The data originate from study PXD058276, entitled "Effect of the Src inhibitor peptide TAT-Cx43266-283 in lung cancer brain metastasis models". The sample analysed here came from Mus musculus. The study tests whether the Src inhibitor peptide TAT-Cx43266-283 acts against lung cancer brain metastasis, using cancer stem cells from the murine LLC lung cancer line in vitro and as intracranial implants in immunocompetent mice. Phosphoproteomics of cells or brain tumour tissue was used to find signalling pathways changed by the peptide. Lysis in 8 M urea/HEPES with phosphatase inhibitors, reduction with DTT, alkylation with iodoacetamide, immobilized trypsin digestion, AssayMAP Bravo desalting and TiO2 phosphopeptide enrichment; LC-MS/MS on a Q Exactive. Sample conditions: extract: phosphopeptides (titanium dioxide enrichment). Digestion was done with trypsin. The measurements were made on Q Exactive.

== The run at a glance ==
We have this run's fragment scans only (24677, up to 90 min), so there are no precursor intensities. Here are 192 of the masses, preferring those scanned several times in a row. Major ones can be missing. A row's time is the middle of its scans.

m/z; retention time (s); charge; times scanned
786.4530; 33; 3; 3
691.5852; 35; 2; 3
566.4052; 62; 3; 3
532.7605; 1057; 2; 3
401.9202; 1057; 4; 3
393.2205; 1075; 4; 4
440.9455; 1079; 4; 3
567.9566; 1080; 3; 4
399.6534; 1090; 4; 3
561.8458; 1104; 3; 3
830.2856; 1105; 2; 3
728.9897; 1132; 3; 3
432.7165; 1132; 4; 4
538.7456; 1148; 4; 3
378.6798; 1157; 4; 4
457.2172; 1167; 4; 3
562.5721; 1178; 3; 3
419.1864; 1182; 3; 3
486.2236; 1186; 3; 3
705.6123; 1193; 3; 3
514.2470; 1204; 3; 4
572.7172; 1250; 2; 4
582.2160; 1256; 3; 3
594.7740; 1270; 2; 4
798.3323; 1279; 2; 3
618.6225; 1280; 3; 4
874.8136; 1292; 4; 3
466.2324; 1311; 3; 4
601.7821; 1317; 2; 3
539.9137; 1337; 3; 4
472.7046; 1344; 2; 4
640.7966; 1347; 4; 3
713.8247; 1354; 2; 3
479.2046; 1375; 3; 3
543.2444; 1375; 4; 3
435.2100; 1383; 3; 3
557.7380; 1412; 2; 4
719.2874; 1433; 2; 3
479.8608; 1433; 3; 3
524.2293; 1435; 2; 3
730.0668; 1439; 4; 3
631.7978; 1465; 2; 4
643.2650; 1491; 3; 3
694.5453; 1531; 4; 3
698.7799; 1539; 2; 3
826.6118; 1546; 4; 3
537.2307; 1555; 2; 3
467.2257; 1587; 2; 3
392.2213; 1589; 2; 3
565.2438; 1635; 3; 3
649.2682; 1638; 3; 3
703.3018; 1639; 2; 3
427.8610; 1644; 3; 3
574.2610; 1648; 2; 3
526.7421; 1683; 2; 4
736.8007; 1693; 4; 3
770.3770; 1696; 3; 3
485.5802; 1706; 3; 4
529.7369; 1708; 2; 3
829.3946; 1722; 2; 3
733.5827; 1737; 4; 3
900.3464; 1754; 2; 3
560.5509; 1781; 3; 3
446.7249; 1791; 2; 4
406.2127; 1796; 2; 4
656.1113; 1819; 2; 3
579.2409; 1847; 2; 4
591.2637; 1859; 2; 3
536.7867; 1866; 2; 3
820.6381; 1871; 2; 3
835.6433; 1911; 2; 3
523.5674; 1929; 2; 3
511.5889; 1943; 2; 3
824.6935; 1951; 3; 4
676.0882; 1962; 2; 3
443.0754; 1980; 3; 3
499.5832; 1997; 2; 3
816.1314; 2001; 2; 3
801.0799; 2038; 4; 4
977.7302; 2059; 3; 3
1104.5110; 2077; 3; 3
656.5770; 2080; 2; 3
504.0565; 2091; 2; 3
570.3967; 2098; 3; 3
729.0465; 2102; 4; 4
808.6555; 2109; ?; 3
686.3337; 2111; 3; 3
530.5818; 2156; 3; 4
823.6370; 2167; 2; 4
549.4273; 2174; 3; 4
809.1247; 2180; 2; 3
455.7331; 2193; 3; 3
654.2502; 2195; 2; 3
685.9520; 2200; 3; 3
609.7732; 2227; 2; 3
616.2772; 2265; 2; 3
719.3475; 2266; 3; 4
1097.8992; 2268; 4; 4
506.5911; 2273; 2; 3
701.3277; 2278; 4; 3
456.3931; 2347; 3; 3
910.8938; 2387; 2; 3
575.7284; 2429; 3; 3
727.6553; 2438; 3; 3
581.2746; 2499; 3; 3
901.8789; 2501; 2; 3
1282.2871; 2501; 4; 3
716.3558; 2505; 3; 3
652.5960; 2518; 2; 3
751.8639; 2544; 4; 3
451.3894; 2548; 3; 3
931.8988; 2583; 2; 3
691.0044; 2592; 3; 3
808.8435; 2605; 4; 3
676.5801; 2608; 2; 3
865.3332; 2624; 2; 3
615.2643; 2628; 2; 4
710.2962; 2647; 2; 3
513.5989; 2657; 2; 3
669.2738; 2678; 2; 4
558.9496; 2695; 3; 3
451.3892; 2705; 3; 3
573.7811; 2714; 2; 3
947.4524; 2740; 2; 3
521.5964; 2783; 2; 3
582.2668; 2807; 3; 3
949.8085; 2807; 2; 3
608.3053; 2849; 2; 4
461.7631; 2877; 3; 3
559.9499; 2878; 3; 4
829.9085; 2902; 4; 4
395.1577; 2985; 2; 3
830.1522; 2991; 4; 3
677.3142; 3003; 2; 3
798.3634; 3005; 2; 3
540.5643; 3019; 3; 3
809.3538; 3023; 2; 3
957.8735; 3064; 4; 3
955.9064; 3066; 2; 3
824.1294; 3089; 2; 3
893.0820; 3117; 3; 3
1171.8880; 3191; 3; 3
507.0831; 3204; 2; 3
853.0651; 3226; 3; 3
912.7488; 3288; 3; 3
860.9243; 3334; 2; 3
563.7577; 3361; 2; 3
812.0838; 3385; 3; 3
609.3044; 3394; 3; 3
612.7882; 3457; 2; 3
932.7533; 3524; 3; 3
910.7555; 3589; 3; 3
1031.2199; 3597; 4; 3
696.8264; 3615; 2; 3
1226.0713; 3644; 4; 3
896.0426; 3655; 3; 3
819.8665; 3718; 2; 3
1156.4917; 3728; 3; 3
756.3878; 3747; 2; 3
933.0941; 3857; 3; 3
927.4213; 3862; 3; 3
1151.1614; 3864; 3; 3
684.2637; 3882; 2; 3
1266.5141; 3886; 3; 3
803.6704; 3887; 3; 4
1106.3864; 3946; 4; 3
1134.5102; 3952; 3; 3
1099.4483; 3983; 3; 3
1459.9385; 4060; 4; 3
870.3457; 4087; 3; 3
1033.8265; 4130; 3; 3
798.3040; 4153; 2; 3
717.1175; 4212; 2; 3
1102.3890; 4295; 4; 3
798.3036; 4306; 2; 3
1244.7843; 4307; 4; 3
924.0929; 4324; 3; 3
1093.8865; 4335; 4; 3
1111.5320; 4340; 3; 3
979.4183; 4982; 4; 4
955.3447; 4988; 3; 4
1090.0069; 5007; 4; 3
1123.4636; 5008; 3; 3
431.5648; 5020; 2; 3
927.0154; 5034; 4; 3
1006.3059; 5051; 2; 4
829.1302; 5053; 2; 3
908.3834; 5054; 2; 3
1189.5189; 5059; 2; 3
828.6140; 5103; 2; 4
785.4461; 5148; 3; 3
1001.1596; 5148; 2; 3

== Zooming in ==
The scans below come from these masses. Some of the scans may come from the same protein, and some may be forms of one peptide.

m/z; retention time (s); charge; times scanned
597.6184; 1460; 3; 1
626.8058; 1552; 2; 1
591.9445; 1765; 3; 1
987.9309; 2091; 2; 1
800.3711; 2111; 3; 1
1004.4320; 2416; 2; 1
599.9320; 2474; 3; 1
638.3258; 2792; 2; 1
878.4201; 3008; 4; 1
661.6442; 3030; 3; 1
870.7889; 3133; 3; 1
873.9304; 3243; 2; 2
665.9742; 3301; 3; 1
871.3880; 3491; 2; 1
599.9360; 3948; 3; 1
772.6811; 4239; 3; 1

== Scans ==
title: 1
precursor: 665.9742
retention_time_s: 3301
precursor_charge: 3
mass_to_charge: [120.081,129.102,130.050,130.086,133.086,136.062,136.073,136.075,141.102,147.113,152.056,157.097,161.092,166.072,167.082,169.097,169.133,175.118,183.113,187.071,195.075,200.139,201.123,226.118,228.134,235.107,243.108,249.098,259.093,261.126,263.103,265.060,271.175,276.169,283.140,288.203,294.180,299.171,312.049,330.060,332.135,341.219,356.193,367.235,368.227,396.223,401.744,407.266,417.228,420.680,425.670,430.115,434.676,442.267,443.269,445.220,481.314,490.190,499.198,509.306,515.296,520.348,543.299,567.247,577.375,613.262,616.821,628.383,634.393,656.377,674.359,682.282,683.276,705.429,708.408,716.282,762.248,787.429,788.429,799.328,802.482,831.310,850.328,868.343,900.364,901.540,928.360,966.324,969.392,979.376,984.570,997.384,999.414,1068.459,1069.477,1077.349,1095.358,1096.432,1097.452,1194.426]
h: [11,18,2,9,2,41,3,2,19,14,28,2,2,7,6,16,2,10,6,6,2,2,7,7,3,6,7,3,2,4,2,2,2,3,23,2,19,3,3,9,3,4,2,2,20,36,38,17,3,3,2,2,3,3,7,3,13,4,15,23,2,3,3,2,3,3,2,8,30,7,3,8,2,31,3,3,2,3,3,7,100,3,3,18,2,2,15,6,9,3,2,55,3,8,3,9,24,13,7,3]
Marked peaks: 147.113 y1 | 294.180 y2 | 407.266 y3 | 520.348 y4 | 577.375 y5 | 634.393 y6 | 705.429 y7 | 802.482 y8 | 401.744 y8++ | 901.540 y9 | 265.060 b2 | 966.324 b8 | 1095.358 b9 | 1194.426 b10 | 129.102 y1-H2O | 130.086 y1-NH3 | 276.169 y2-H2O | 167.082 b2-H3PO4 | 567.247 b5-H3PO4 | 682.282 b6-H3PO4 | 762.248 b6-H2O | 868.343 b8-H3PO4 | 434.676 b8-H3PO4++ | 997.384 b9-H3PO4 | 1077.349 b9-H2O | 499.198 b9-H3PO4++ | 141.102 int. PA-CO | 169.097 int. PA | 187.071 int. GE | 226.118 int. PAG | 228.134 int. GGI | 259.093 int. EE | 283.140 int. PAGG | 299.171 int. AGGI | 341.219 int. GGIL | 396.223 int. PAGGI | 509.306 int. PAGGIL | 613.262 int. PDRED | 120.081 immonium F
Match: S(ph)PDREDGEEVPAGGILFK (0.99)
Protein: Synemin (Synm, Q70IV5)

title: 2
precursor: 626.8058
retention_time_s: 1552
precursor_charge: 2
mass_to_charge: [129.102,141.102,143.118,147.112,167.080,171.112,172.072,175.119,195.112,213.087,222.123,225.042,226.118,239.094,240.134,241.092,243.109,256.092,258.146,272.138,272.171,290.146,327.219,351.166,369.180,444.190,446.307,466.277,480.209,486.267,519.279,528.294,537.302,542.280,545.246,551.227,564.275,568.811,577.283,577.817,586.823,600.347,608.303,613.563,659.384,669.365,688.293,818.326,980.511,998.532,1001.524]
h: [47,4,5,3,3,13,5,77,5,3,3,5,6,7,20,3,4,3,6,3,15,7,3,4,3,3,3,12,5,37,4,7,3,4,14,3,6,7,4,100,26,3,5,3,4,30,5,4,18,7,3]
Marked peaks: 175.119 y1 | 290.146 y2 | 486.267 y4 | 171.112 b2 | 258.146 b3 | 600.347 b6 | 272.138 y2-H2O | 240.134 b3-H2O | 669.365 b7-H3PO4 | 980.511 b10-H3PO4 | 143.118 a2 | 577.817 p-H3PO4++
Match: VASVSRS(ph)PVDR (0.99)
Protein: Centromere protein C (Cenpc, P49452)

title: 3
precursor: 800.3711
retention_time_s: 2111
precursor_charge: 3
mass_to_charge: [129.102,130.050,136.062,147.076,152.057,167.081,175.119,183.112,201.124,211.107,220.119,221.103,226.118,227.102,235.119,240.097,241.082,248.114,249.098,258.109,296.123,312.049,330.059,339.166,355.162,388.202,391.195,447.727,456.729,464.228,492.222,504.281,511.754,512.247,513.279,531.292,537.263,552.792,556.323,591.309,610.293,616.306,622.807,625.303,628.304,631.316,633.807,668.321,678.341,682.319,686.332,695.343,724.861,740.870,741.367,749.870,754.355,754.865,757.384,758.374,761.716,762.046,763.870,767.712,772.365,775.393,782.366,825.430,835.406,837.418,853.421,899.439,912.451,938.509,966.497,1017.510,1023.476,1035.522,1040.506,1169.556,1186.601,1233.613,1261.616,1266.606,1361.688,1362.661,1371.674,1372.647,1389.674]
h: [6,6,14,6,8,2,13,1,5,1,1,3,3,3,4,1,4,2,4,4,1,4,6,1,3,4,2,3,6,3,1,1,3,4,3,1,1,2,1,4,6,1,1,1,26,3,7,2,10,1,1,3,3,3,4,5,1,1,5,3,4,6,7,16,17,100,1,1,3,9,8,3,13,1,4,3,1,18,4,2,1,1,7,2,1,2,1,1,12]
Marked peaks: 175.119 y1 | 391.195 y3 | 504.281 y4 | 591.309 y5 | 678.341 y6 | 775.393 y7 | 388.202 y7++ | 912.451 y8 | 456.729 y8++ | 1040.506 y9 | 1169.556 y10 | 1266.606 y11 | 633.807 y11++ | 513.279 b4 | 628.304 b5 | 853.421 b7 | 966.497 b8 | 757.384 y7-H2O | 758.374 y7-NH3 | 447.727 y8-H2O++ | 1023.476 y9-NH3 | 511.754 y9-H2O++ | 512.247 y9-NH3++ | 668.321 y12-H3PO4++ | 724.861 y13-H3PO4++ | 837.418 y15-H3PO4++ | 211.107 b2-H2O | 339.166 b3-H2O | 610.293 b5-H2O | 835.406 b7-H2O | 1035.522 b9-H3PO4 | 1261.616 b11-H3PO4 | 631.316 b11-H3PO4++ | 1389.674 b12-H3PO4 | 695.343 b12-H3PO4++ | 763.870 b13-H3PO4++ | 899.439 b16-H3PO4++ | 201.124 a2 | 938.509 a8 | 767.712 p-H3PO4+++ | 226.118 int. PQ | 227.102 int. PE | 235.119 int. HP | 240.097 int. EQ-H2O | 258.109 int. EQ | 355.162 int. PEQ | 492.222 int. PEQH
Match: EVQRDPQLS(ph)PEQHPSSLSER (0.98)
Protein: Cordon-bleu protein-like 1 (Cobll1, Q3UMF0)

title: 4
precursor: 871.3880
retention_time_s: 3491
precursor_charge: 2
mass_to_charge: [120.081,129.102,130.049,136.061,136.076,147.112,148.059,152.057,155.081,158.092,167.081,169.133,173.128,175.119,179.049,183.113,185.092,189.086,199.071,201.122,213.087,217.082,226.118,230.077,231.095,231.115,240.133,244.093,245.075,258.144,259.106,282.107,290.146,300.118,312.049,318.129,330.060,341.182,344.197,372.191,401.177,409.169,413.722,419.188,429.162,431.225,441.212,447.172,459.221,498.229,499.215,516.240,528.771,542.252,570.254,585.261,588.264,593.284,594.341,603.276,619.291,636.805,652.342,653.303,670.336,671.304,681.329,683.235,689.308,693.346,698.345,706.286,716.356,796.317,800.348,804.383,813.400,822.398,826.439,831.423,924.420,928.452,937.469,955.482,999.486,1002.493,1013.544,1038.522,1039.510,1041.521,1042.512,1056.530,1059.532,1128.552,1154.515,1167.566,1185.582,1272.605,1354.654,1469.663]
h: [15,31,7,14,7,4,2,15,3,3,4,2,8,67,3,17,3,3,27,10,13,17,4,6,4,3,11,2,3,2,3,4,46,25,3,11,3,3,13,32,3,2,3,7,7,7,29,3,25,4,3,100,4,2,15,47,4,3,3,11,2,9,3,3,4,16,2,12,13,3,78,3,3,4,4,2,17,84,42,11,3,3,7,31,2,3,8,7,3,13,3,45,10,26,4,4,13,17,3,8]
Marked peaks: 175.119 y1 | 290.146 y2 | 419.188 y3 | 516.240 y4 | 683.235 y5 | 796.317 y6 | 924.420 y7 | 1154.515 y9 | 259.106 b2 | 372.191 b3 | 459.221 b4 | 588.264 b5 | 689.308 b6 | 1059.532 b9 | 158.092 y1-NH3 | 401.177 y3-H2O | 498.229 y4-H2O | 499.215 y4-NH3 | 585.261 y5-H3PO4 | 698.345 y6-H3PO4 | 826.439 y7-H3PO4 | 413.722 y7-H3PO4++ | 955.482 y8-H3PO4 | 1056.530 y9-H3PO4 | 528.771 y9-H3PO4++ | 1185.582 y10-H3PO4 | 593.284 y10-H3PO4++ | 1272.605 y11-H3PO4 | 636.805 y11-H3PO4++ | 693.346 y12-H3PO4++ | 441.212 b4-H2O | 570.254 b5-H2O | 671.304 b6-H2O | 800.348 b7-H2O | 928.452 b8-H2O | 1041.521 b9-H2O | 1042.512 b9-NH3 | 1128.552 b10-H3PO4 | 1354.654 b12-H3PO4 | 1469.663 b13-H3PO4 | 231.115 a2 | 344.197 a3 | 431.225 a4 | 822.398 p-H3PO4++ | 173.128 int. LS-CO | 183.113 int. LS-H2O | 189.086 int. SE-CO | 199.071 int. SE-H2O | 201.122 int. LS | 213.087 int. ET-H2O | 217.082 int. SE | 231.095 int. ET | 240.133 int. EK-H2O | 245.075 int. ED | 258.144 int. EK | 300.118 int. SET-H2O | 318.129 int. SET | 447.172 int. SETE | 120.081 immonium F
Match: (pyro)-QFLSETEKLS(ph)PEDR (0.99)
Protein: Ubiquitin carboxyl-terminal hydrolase isozyme L1 (Uchl1, Q9R0P9)

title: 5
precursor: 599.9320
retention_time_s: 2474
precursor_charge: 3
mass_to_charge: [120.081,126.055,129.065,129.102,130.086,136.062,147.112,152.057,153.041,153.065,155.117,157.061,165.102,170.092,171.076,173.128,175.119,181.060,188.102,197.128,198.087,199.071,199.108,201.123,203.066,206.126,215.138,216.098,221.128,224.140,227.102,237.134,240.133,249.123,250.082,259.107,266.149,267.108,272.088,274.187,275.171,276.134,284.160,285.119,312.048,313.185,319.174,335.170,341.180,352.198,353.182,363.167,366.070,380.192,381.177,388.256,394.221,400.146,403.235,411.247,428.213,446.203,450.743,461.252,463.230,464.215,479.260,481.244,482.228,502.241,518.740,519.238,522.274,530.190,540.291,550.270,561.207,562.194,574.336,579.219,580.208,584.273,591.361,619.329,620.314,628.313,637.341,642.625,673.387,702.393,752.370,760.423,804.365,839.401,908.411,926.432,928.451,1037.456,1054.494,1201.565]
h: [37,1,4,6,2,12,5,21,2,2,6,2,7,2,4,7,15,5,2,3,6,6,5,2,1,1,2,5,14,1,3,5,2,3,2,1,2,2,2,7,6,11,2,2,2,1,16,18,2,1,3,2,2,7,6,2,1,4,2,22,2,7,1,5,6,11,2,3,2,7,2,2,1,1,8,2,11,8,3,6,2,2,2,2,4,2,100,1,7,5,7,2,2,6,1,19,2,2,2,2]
Marked peaks: 175.119 y1 | 274.187 y2 | 411.247 y3 | 206.126 y3++ | 540.291 y4 | 637.341 y5 | 319.174 y5++ | 752.370 y6 | 839.401 y7 | 926.432 y8 | 1054.494 y9 | 1201.565 y10 | 216.098 b2 | 394.221 y3-NH3 | 522.274 y4-H2O | 619.329 y5-H2O | 620.314 y5-NH3 | 1037.456 y9-NH3 | 518.740 y9-H2O++ | 519.238 y9-NH3++ | 198.087 b2-H2O | 199.071 b2-NH3 | 285.119 b3-H3PO4 | 366.070 b3-NH3 | 579.219 b5-H2O | 188.102 a2 | 197.128 int. LT-H2O | 199.108 int. PE-CO | 203.066 int. SD | 215.138 int. LT | 221.128 int. TF-CO | 227.102 int. PE | 237.134 int. HV | 249.123 int. TF | 267.108 int. EH | 276.134 int. FQ | 363.167 int. FQS | 463.230 int. PEHV | 464.215 int. TFQS | 120.081 immonium F
Match: QSS(ph)LTFQSSDPEHVR (0.95)
Protein: Cordon-bleu protein-like 1 (Cobll1, Q3UMF0)

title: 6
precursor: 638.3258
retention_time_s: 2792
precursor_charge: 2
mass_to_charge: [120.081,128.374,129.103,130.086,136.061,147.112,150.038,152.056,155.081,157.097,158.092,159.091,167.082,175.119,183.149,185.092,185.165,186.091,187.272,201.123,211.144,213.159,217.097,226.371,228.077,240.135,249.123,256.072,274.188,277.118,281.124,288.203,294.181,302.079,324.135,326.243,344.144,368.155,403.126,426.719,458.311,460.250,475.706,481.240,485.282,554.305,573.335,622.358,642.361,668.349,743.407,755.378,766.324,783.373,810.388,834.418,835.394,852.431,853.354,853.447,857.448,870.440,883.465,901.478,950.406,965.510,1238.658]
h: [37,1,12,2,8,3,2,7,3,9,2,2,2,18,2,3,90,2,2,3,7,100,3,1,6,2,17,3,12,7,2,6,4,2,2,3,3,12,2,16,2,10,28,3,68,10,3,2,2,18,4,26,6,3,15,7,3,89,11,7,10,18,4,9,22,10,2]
Marked peaks: 175.119 y1 | 274.188 y2 | 485.282 y4 | 766.324 y6 | 853.354 y7 | 950.406 y8 | 475.706 y8++ | 213.159 b2 | 326.243 b3 | 158.092 y1-NH3 | 554.305 y5-H3PO4 | 668.349 y6-H3PO4 | 755.378 y7-H3PO4 | 852.431 y8-H3PO4 | 426.719 y8-H3PO4++ | 965.510 y9-H3PO4 | 185.165 a2 | 157.097 int. PS-CO | 167.082 int. PS-H2O | 183.149 int. LP-CO | 185.092 int. PS | 211.144 int. LP
Match: LVLPSNS(ph)PNVR (0.99)
Protein: Centromere protein C (Cenpc, P49452)

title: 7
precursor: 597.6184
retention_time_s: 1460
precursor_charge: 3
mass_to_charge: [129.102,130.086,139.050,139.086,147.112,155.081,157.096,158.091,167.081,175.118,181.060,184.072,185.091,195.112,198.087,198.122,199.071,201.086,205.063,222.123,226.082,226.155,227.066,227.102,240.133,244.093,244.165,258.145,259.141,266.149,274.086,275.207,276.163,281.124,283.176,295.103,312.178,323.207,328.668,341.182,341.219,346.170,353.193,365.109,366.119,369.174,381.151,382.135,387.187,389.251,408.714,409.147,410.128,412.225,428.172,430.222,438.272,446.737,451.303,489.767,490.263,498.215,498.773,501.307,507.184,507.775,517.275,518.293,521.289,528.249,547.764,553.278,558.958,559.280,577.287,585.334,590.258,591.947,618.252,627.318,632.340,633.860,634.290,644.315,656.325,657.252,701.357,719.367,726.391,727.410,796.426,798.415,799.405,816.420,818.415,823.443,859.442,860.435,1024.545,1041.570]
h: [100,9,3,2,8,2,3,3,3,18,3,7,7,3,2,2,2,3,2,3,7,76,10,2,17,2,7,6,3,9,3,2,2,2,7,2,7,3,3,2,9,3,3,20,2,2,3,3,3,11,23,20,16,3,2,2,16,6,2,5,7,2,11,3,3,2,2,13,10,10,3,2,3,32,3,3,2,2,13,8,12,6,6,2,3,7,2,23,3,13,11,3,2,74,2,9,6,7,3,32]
Marked peaks: 175.118 y1 | 276.163 y2 | 389.251 y3 | 518.293 y4 | 632.340 y5 | 719.367 y6 | 816.420 y7 | 408.714 y7++ | 1041.570 y9 | 521.289 y9++ | 585.334 y10++ | 633.860 y11++ | 244.093 b2 | 158.091 y1-NH3 | 259.141 y2-NH3 | 701.357 y6-H2O | 798.415 y7-H2O | 1024.545 y9-NH3 | 226.082 b2-H2O | 227.066 b2-NH3 | 591.947 p-NH3+++ | 323.207 int. PKP | 451.303 int. PKPK
Match: QDS(ph)NPKPKPSNEITR (0.99)
Protein: Cordon-bleu protein-like 1 (Cobll1, Q3UMF0)

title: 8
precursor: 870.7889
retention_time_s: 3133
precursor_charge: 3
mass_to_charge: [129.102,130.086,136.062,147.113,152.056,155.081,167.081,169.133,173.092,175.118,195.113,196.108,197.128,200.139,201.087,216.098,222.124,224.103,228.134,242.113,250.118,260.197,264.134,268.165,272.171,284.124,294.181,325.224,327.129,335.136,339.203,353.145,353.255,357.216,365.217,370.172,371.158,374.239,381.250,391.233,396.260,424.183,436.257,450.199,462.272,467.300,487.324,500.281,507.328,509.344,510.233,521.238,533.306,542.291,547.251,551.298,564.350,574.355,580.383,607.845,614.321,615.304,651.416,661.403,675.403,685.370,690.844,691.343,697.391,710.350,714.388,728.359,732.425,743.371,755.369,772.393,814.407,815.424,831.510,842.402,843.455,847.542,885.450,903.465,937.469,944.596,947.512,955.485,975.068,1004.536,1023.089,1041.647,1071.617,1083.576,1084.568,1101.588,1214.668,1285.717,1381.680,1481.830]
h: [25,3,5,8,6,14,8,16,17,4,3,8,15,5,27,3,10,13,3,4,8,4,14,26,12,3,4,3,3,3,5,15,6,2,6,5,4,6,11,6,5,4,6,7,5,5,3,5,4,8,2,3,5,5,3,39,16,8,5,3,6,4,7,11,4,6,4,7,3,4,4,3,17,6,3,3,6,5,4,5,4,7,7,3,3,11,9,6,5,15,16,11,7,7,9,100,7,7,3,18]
Marked peaks: 147.113 y1 | 260.197 y2 | 374.239 y3 | 487.324 y4 | 574.355 y5 | 675.403 y6 | 732.425 y7 | 947.512 y9 | 1004.536 y10 | 1101.588 y11 | 551.298 y11++ | 1214.668 y12 | 607.845 y12++ | 1285.717 y13 | 1481.830 y15 | 1023.089 y21++ | 1071.617 y22++ | 201.087 b2 | 129.102 y1-H2O | 130.086 y1-NH3 | 357.216 y3-NH3 | 843.455 y8-NH3 | 1083.576 y11-H2O | 1084.568 y11-NH3 | 542.291 y11-H2O++ | 284.124 b3-H2O | 371.158 b4-H3PO4 | 903.465 b10-H3PO4 | 173.092 a2 | 155.081 int. PG | 169.133 int. PV-CO | 195.113 int. PP | 197.128 int. PV | 200.139 int. AK | 216.098 int. SQ | 224.103 int. PGS-H2O | 228.134 int. LN | 242.113 int. PGS | 268.165 int. PVA | 294.181 int. PPV | 325.224 int. KPV | 339.203 int. PVAA | 365.217 int. PPVA | 370.172 int. PGSQ | 381.250 int. PVAL | 391.233 int. PPPV | 396.260 int. AKPV | 436.257 int. PPVAA | 462.272 int. PPPVA | 467.300 int. PVAAK | 533.306 int. PPPVAA | 564.350 int. PPVAAK
Match: AETS(ph)PPPVAAKPVALPGSQGTSLNLK (0.85); or AET(ph)SPPPVAAKPVALPGSQGTSLNLK (0.15)
Protein: Cordon-bleu protein-like 1 (Cobll1, Q3UMF0)

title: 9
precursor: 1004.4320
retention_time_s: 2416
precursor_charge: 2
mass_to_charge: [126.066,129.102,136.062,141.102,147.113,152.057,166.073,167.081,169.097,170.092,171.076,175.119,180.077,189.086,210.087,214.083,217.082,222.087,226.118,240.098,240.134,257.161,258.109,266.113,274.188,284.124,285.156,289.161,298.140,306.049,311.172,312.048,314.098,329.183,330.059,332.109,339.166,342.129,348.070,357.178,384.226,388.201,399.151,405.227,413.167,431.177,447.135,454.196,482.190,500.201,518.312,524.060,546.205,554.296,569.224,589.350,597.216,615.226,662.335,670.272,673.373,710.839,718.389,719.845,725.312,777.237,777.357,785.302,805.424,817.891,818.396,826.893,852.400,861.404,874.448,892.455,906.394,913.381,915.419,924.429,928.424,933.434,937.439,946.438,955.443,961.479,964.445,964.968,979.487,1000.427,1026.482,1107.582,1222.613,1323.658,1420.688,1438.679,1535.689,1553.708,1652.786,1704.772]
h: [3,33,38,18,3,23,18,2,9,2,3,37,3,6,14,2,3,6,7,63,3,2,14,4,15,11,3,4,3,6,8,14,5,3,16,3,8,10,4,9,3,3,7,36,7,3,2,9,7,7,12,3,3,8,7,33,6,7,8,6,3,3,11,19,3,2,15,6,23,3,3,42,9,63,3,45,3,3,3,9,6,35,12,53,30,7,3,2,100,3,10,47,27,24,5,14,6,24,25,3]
Marked peaks: 175.119 y1 | 274.188 y2 | 405.227 y3 | 518.312 y4 | 589.350 y5 | 718.389 y6 | 805.424 y7 | 892.455 y8 | 979.487 y9 | 1107.582 y10 | 554.296 y10++ | 1222.613 y11 | 1323.658 y12 | 662.335 y12++ | 1438.679 y13 | 719.845 y13++ | 1553.708 y14 | 777.357 y14++ | 1652.786 y15 | 826.893 y15++ | 189.086 b2 | 257.161 y2-NH3 | 388.201 y3-NH3 | 874.448 y8-H2O | 961.479 y9-H2O | 1420.688 y13-H2O | 710.839 y13-H2O++ | 1535.689 y14-H2O | 817.891 y15-H2O++ | 861.404 y16-H3PO4++ | 171.076 b2-H2O | 258.109 b3-H3PO4 | 357.178 b4-H3PO4 | 955.443 p-H3PO4++ | 217.082 int. DT | 314.098 int. DDT-H2O | 332.109 int. DDT | 431.177 int. VDDT | 447.135 int. DDTD | 818.396 y15-H2O++ isotope
Match: STS(ph)VDDTDKSSSEAIMVR (0.99)
Protein: Cordon-bleu protein-like 1 (Cobll1, Q3UMF0)

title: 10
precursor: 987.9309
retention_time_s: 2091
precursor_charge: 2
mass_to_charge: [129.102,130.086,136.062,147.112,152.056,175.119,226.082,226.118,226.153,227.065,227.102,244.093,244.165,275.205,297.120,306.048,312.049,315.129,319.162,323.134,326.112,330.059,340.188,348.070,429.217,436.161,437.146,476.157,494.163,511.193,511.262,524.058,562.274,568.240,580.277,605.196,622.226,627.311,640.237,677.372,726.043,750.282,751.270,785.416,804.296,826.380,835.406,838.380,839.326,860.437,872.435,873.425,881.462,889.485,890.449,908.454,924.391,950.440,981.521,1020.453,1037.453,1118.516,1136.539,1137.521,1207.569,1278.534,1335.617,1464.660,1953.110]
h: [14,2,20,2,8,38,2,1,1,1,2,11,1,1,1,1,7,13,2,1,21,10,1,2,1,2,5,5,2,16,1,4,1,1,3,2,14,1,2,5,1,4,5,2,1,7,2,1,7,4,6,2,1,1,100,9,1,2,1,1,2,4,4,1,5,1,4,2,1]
Marked peaks: 175.119 y1 | 326.112 y2 | 511.193 y4 | 640.237 y5 | 839.326 y7 | 244.093 b2 | 315.129 b3 | 627.311 b6 | 835.406 b8 | 950.440 b9 | 1037.453 b10 | 1136.539 b11 | 1207.569 b12 | 1335.617 b13 | 1464.660 b14 | 436.161 y3-H2O | 437.146 y3-NH3 | 494.163 y4-NH3 | 622.226 y5-H2O | 750.282 y6-H2O | 751.270 y6-NH3 | 226.082 b2-H2O | 227.065 b2-NH3 | 297.120 b3-H2O | 1020.453 b10-NH3 | 1118.516 b11-H2O
Match: NEAIQAAHDSVAQEGQC(triox)R (0.90)
Protein: Ubiquitin carboxyl-terminal hydrolase isozyme L1 (Uchl1, Q9R0P9)

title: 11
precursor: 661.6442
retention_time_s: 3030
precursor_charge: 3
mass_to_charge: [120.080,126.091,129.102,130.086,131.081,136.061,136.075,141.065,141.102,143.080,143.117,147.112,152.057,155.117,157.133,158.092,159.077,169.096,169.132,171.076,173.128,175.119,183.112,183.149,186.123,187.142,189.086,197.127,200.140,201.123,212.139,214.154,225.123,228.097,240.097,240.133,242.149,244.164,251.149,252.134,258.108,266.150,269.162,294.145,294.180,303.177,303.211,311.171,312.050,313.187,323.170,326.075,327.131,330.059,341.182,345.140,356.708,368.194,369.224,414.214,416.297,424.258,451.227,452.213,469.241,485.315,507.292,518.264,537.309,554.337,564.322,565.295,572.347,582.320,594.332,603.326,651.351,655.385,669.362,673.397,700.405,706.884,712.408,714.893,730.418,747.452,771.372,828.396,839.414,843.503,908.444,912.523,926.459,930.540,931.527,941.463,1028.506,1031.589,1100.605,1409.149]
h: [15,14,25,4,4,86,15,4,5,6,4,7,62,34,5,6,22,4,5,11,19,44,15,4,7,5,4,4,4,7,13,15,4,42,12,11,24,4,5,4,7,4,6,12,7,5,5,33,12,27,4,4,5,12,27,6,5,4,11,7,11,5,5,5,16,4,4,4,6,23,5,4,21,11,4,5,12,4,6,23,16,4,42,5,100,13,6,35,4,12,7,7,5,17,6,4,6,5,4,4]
Marked peaks: 175.119 y1 | 303.211 y2 | 416.297 y3 | 771.372 y6 | 828.396 y7 | 941.463 y8 | 1028.506 y9 | 565.295 y10++ | 159.077 b2 | 326.075 b3 | 158.092 y1-NH3 | 200.140 y3-NH3++ | 485.315 y4-H3PO4 | 572.347 y5-H3PO4 | 673.397 y6-H3PO4 | 730.418 y7-H3PO4 | 843.503 y8-H3PO4 | 930.540 y9-H3PO4 | 1031.589 y10-H3PO4 | 603.326 y12-H3PO4++ | 141.065 b2-H2O | 228.097 b3-H3PO4 | 341.182 b4-H3PO4 | 469.241 b5-H3PO4 | 582.320 b6-H3PO4 | 669.362 b7-H3PO4 | 131.081 a2
Match: TGS(ph)LQLSSTSIGTSS(ph)LKR (0.70); or TGS(ph)LQLSSTSIGTS(ph)SLKR (0.20); or T(ph)GSLQLSSTSIGTSS(ph)LKR (0.05)
Protein: Cordon-bleu protein-like 1 (Cobll1, Q3UMF0)

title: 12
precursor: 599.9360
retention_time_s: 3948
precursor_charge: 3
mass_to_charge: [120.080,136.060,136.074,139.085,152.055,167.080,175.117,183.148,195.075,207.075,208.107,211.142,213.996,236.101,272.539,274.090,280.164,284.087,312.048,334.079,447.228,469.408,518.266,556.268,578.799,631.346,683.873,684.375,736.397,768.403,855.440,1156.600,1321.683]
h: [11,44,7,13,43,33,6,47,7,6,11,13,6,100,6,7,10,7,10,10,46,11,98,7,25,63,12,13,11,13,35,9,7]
Marked peaks: 175.117 y1 | 447.228 y5 | 518.266 y6 | 631.346 y7 | 768.403 y8 | 855.440 y9 | 1156.600 y12 | 578.799 y12++ | 683.873 y14++ | 167.080 b2-H3PO4 | 334.079 b3-H3PO4 | 183.148 int. PI-CO | 211.142 int. PI | 684.375 y14++ isotope
Match: S(ph)PS(ph)PISTLSHLAGSAGR (0.99)
Protein: Metabotropic glutamate receptor 5 (Grm5, Q3UVX5)

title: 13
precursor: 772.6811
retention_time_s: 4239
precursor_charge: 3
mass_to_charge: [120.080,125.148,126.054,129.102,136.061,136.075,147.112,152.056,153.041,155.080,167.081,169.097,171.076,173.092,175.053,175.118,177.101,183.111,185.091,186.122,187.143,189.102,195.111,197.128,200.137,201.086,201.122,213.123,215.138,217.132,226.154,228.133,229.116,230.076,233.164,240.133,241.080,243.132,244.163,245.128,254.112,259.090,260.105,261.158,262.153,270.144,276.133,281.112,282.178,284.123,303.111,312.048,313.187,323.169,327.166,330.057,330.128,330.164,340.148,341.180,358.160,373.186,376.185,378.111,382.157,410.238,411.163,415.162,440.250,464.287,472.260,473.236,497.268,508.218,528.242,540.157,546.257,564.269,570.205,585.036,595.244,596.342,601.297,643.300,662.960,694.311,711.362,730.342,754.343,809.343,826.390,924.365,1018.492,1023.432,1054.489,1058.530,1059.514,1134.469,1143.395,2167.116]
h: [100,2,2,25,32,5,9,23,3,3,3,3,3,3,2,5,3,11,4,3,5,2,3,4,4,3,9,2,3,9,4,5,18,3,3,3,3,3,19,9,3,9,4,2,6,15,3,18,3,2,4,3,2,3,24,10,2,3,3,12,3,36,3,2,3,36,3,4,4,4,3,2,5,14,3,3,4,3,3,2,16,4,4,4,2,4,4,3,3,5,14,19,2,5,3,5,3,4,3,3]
Marked peaks: 147.112 y1 | 244.163 y2 | 411.163 y3 | 508.218 y4 | 595.244 y5 | 694.311 y6 | 809.343 y7 | 924.365 y8 | 1023.432 y9 | 229.116 b2 | 376.185 b3 | 129.102 y1-H2O | 226.154 y2-H2O | 313.187 y3-H3PO4 | 410.238 y4-H3PO4 | 497.268 y5-H3PO4 | 596.342 y6-H3PO4 | 711.362 y7-H3PO4 | 826.390 y8-H3PO4 | 1054.489 y10-H3PO4 | 1134.469 y10-H2O | 546.257 b5-H2O | 643.300 b6-H2O | 201.122 a2 | 167.081 int. SP-H2O | 185.091 int. SP | 200.137 int. QV-CO | 217.132 int. PF-CO | 228.133 int. QV | 241.080 int. EE-H2O | 245.128 int. PF | 259.090 int. EE | 276.133 int. FQ | 330.128 int. VDD | 340.148 int. VEE-H2O | 358.160 int. VEE | 373.186 int. PFQ | 601.297 int. PFQVE | 120.080 immonium F
Match: IDFSTPFQVEEVDDVSPS(ph)PK (0.99)
Protein: Synemin (Synm, Q70IV5)

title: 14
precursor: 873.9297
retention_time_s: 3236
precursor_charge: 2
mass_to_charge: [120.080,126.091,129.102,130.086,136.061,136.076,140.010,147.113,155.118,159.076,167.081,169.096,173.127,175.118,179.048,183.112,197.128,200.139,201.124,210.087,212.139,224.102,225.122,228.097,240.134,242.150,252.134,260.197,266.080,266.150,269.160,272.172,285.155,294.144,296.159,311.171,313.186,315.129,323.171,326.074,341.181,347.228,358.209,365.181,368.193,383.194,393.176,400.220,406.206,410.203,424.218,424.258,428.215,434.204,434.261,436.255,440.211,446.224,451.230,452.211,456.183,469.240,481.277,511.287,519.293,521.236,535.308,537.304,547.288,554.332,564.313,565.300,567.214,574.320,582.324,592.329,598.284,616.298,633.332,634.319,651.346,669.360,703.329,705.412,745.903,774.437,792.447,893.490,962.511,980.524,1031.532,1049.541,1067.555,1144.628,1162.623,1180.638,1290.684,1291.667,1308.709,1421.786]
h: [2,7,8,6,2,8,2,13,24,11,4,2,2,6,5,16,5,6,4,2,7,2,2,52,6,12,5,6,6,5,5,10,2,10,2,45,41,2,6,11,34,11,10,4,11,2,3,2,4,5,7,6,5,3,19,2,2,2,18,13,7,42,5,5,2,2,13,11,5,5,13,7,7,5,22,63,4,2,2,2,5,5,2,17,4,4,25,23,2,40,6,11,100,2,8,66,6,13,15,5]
Marked peaks: 147.113 y1 | 260.197 y2 | 347.228 y3 | 434.261 y4 | 535.308 y5 | 592.329 y6 | 705.412 y7 | 792.447 y8 | 893.490 y9 | 980.524 y10 | 1067.555 y11 | 1180.638 y12 | 1308.709 y13 | 1421.786 y14 | 159.076 b2 | 326.074 b3 | 567.214 b5 | 129.102 y1-H2O | 130.086 y1-NH3 | 574.320 y6-H2O | 774.437 y8-H2O | 962.511 y10-H2O | 1049.541 y11-H2O | 1162.623 y12-H2O | 1290.684 y13-H2O | 1291.667 y13-NH3 | 745.903 y15-H3PO4++ | 228.097 b3-H3PO4 | 341.181 b4-H3PO4 | 469.240 b5-H3PO4 | 582.324 b6-H3PO4 | 669.360 b7-H3PO4 | 173.127 int. LS-CO | 183.112 int. LS-H2O | 201.124 int. LS | 242.150 int. LQ
Match: TGS(ph)LQLSSTSIGTSSLK (0.98)
Protein: Cordon-bleu protein-like 1 (Cobll1, Q3UMF0)

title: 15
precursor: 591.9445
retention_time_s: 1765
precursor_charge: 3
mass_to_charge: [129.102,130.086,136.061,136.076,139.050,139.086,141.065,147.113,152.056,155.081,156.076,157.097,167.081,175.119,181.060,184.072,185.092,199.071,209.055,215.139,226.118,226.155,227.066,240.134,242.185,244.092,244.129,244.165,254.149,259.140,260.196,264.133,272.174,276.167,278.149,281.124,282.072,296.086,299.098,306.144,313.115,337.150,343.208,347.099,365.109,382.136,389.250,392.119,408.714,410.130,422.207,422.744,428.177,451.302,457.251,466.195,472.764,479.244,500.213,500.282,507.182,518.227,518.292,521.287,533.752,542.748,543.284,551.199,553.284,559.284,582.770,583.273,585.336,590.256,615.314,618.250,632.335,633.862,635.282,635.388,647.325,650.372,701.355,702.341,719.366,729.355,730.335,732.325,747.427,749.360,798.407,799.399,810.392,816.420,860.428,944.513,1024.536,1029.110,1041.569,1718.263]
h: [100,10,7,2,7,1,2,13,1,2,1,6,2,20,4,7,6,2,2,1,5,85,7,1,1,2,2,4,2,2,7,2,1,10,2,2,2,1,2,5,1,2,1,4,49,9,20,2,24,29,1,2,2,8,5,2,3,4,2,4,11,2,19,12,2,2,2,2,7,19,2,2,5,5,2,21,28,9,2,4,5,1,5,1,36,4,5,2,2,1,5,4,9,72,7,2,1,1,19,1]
Relative to scan 7, this peptide measures about 17.02 Da lighter. Shared peaks include that scan's y5, y6, y7, y7++, y9, y9++, y10++ and y11++. Moved by the same mass: scan 7's b2 to 227.066.
Marked peaks: 175.119 y1 | 276.167 y2 | 389.250 y3 | 518.292 y4 | 632.335 y5 | 719.366 y6 | 816.420 y7 | 408.714 y7++ | 944.513 y8 | 472.764 y8++ | 1041.569 y9 | 521.287 y9++ | 585.336 y10++ | 633.862 y11++ | 227.066 b2 | 259.140 y2-NH3 | 500.282 y4-H2O | 615.314 y5-NH3 | 701.355 y6-H2O | 702.341 y6-NH3 | 798.407 y7-H2O | 799.399 y7-NH3 | 1024.536 y9-NH3 | 209.055 b2-H2O | 296.086 b3-H3PO4 | 410.130 b4-H3PO4 | 507.182 b5-H3PO4 | 635.282 b6-H3PO4 | 732.325 b7-H3PO4 | 860.428 b8-H3PO4 | 479.244 b9-H3PO4++ | 199.071 a2 | 559.284 p-H3PO4+++ | 157.097 int. PS-CO | 167.081 int. PS-H2O | 185.092 int. PS | 215.139 int. IT | 226.155 int. PK | 244.092 int. NE | 428.177 int. PSNE | 451.302 int. PKPK | 635.388 int. PKPKPS
Match: (pyro)-QDS(ph)NPKPKPSNEITR (0.99)
Protein: Cordon-bleu protein-like 1 (Cobll1, Q3UMF0)

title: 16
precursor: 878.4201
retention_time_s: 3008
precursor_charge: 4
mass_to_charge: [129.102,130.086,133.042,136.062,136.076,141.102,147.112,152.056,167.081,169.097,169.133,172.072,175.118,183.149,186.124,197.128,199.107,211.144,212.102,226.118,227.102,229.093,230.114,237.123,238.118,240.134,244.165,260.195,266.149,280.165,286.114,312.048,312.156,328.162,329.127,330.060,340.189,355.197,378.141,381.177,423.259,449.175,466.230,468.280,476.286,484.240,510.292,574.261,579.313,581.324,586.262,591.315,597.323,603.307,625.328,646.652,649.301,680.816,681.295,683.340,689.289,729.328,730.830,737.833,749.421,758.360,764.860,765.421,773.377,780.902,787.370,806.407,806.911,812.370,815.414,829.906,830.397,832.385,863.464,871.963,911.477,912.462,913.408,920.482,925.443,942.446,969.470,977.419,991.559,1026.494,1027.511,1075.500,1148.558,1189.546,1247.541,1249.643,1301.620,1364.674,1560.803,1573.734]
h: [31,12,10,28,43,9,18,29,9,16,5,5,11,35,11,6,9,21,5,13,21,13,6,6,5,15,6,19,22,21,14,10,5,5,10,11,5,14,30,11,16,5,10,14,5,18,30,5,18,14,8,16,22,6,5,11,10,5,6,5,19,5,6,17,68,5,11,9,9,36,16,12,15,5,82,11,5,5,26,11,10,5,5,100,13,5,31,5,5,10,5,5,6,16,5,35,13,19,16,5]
Marked peaks: 147.112 y1 | 260.195 y2 | 423.259 y3 | 510.292 y4 | 581.324 y5 | 749.421 y7 | 863.464 y8 | 991.559 y9 | 1249.643 y12 | 625.328 y12++ | 1364.674 y13 | 1560.803 y15 | 780.902 y15++ | 969.470 y18++ | 646.652 y18+++ | 211.144 b2 | 340.189 b3 | 468.280 b4 | 597.323 b5 | 765.421 b7 | 925.443 b8 | 1026.494 b9 | 1189.546 b10 | 680.816 b12++ | 737.833 b13++ | 1573.734 b14 | 787.370 b14++ | 129.102 y1-H2O | 130.086 y1-NH3 | 815.414 y16-H3PO4++ | 871.963 y17-H3PO4++ | 920.482 y18-H3PO4++ | 579.313 b5-H2O | 729.328 b13-NH3++ | 183.149 a2 | 141.102 int. PA-CO | 169.097 int. PA | 169.133 int. VP-CO | 172.072 int. GN | 197.128 int. VP | 199.107 int. PE-CO | 212.102 int. NP | 227.102 int. PE | 229.093 int. NN | 230.114 int. AAS | 240.134 int. PAA | 286.114 int. GNN | 312.156 int. PVD | 328.162 int. NNV | 329.127 int. PAC(cam) | 355.197 int. PEK | 378.141 int. PLS(ph) | 449.175 int. YGNN | 484.240 int. PEKE | 574.261 int. PLS(ph)PV | 689.289 int. PLS(ph)PVD | 133.042 immonium C(cam) | 136.076 immonium Y
Match: LPEKEPAC(cam)TYGNNVPLS(ph)PVDGSNKNPAASYLK (0.99)
Protein: Cordon-bleu protein-like 1 (Cobll1, Q3UMF0)

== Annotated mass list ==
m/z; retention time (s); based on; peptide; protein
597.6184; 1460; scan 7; QDS(ph)NPKPKPSNEITR; Cobll1
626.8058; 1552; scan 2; VASVSRS(ph)PVDR; Cenpc
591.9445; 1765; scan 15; (pyro)-QDS(ph)NPKPKPSNEITR; Cobll1
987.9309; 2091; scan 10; NEAIQAAHDSVAQEGQC(triox)R; Uchl1
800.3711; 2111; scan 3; EVQRDPQLS(ph)PEQHPSSLSER; Cobll1
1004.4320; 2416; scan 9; STS(ph)VDDTDKSSSEAIMVR; Cobll1
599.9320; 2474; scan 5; QSS(ph)LTFQSSDPEHVR; Cobll1
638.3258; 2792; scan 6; LVLPSNS(ph)PNVR; Cenpc
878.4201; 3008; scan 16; LPEKEPAC(cam)TYGNNVPLS(ph)PVDGSNKNPAASYLK; Cobll1
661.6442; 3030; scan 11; TGS(ph)LQLSSTSIGTSS(ph)LKR (site uncertain); Cobll1
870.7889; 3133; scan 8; AETS(ph)PPPVAAKPVALPGSQGTSLNLK (site uncertain); Cobll1
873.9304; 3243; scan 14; TGS(ph)LQLSSTSIGTSSLK; Cobll1
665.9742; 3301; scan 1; S(ph)PDREDGEEVPAGGILFK; Synm
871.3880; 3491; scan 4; (pyro)-QFLSETEKLS(ph)PEDR; Uchl1
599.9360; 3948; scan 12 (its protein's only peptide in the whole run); S(ph)PS(ph)PISTLSHLAGSAGR; Grm5 (rests on one peptide)
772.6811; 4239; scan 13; IDFSTPFQVEEVDDVSPS(ph)PK; Synm

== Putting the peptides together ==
- Scans 1 and 13: 2 peptides of Synemin (Synm, Q70IV5). These scans cover residues 763-782 and 1049-1066 of its 1561 residues.
- Scans 2 and 6: 2 peptides of Centromere protein C (Cenpc, P49452). These scans cover residues 152-162 and 693-703 of its 906 residues.
- Scans 3, 5, 7, 8, 9, 11, 14, 15 and 16: 8 peptides of Cordon-bleu protein-like 1 (Cobll1, Q3UMF0). These scans cover residues 364-399, 754-785, 792-806, 985-1004, 1089-1114 and 1213-1227 of its 1273 residues.
- Scans 4 and 10: 2 peptides of Ubiquitin carboxyl-terminal hydrolase isozyme L1 (Uchl1, Q9R0P9). These scans cover residues 116-129 and 136-153 of its 223 residues.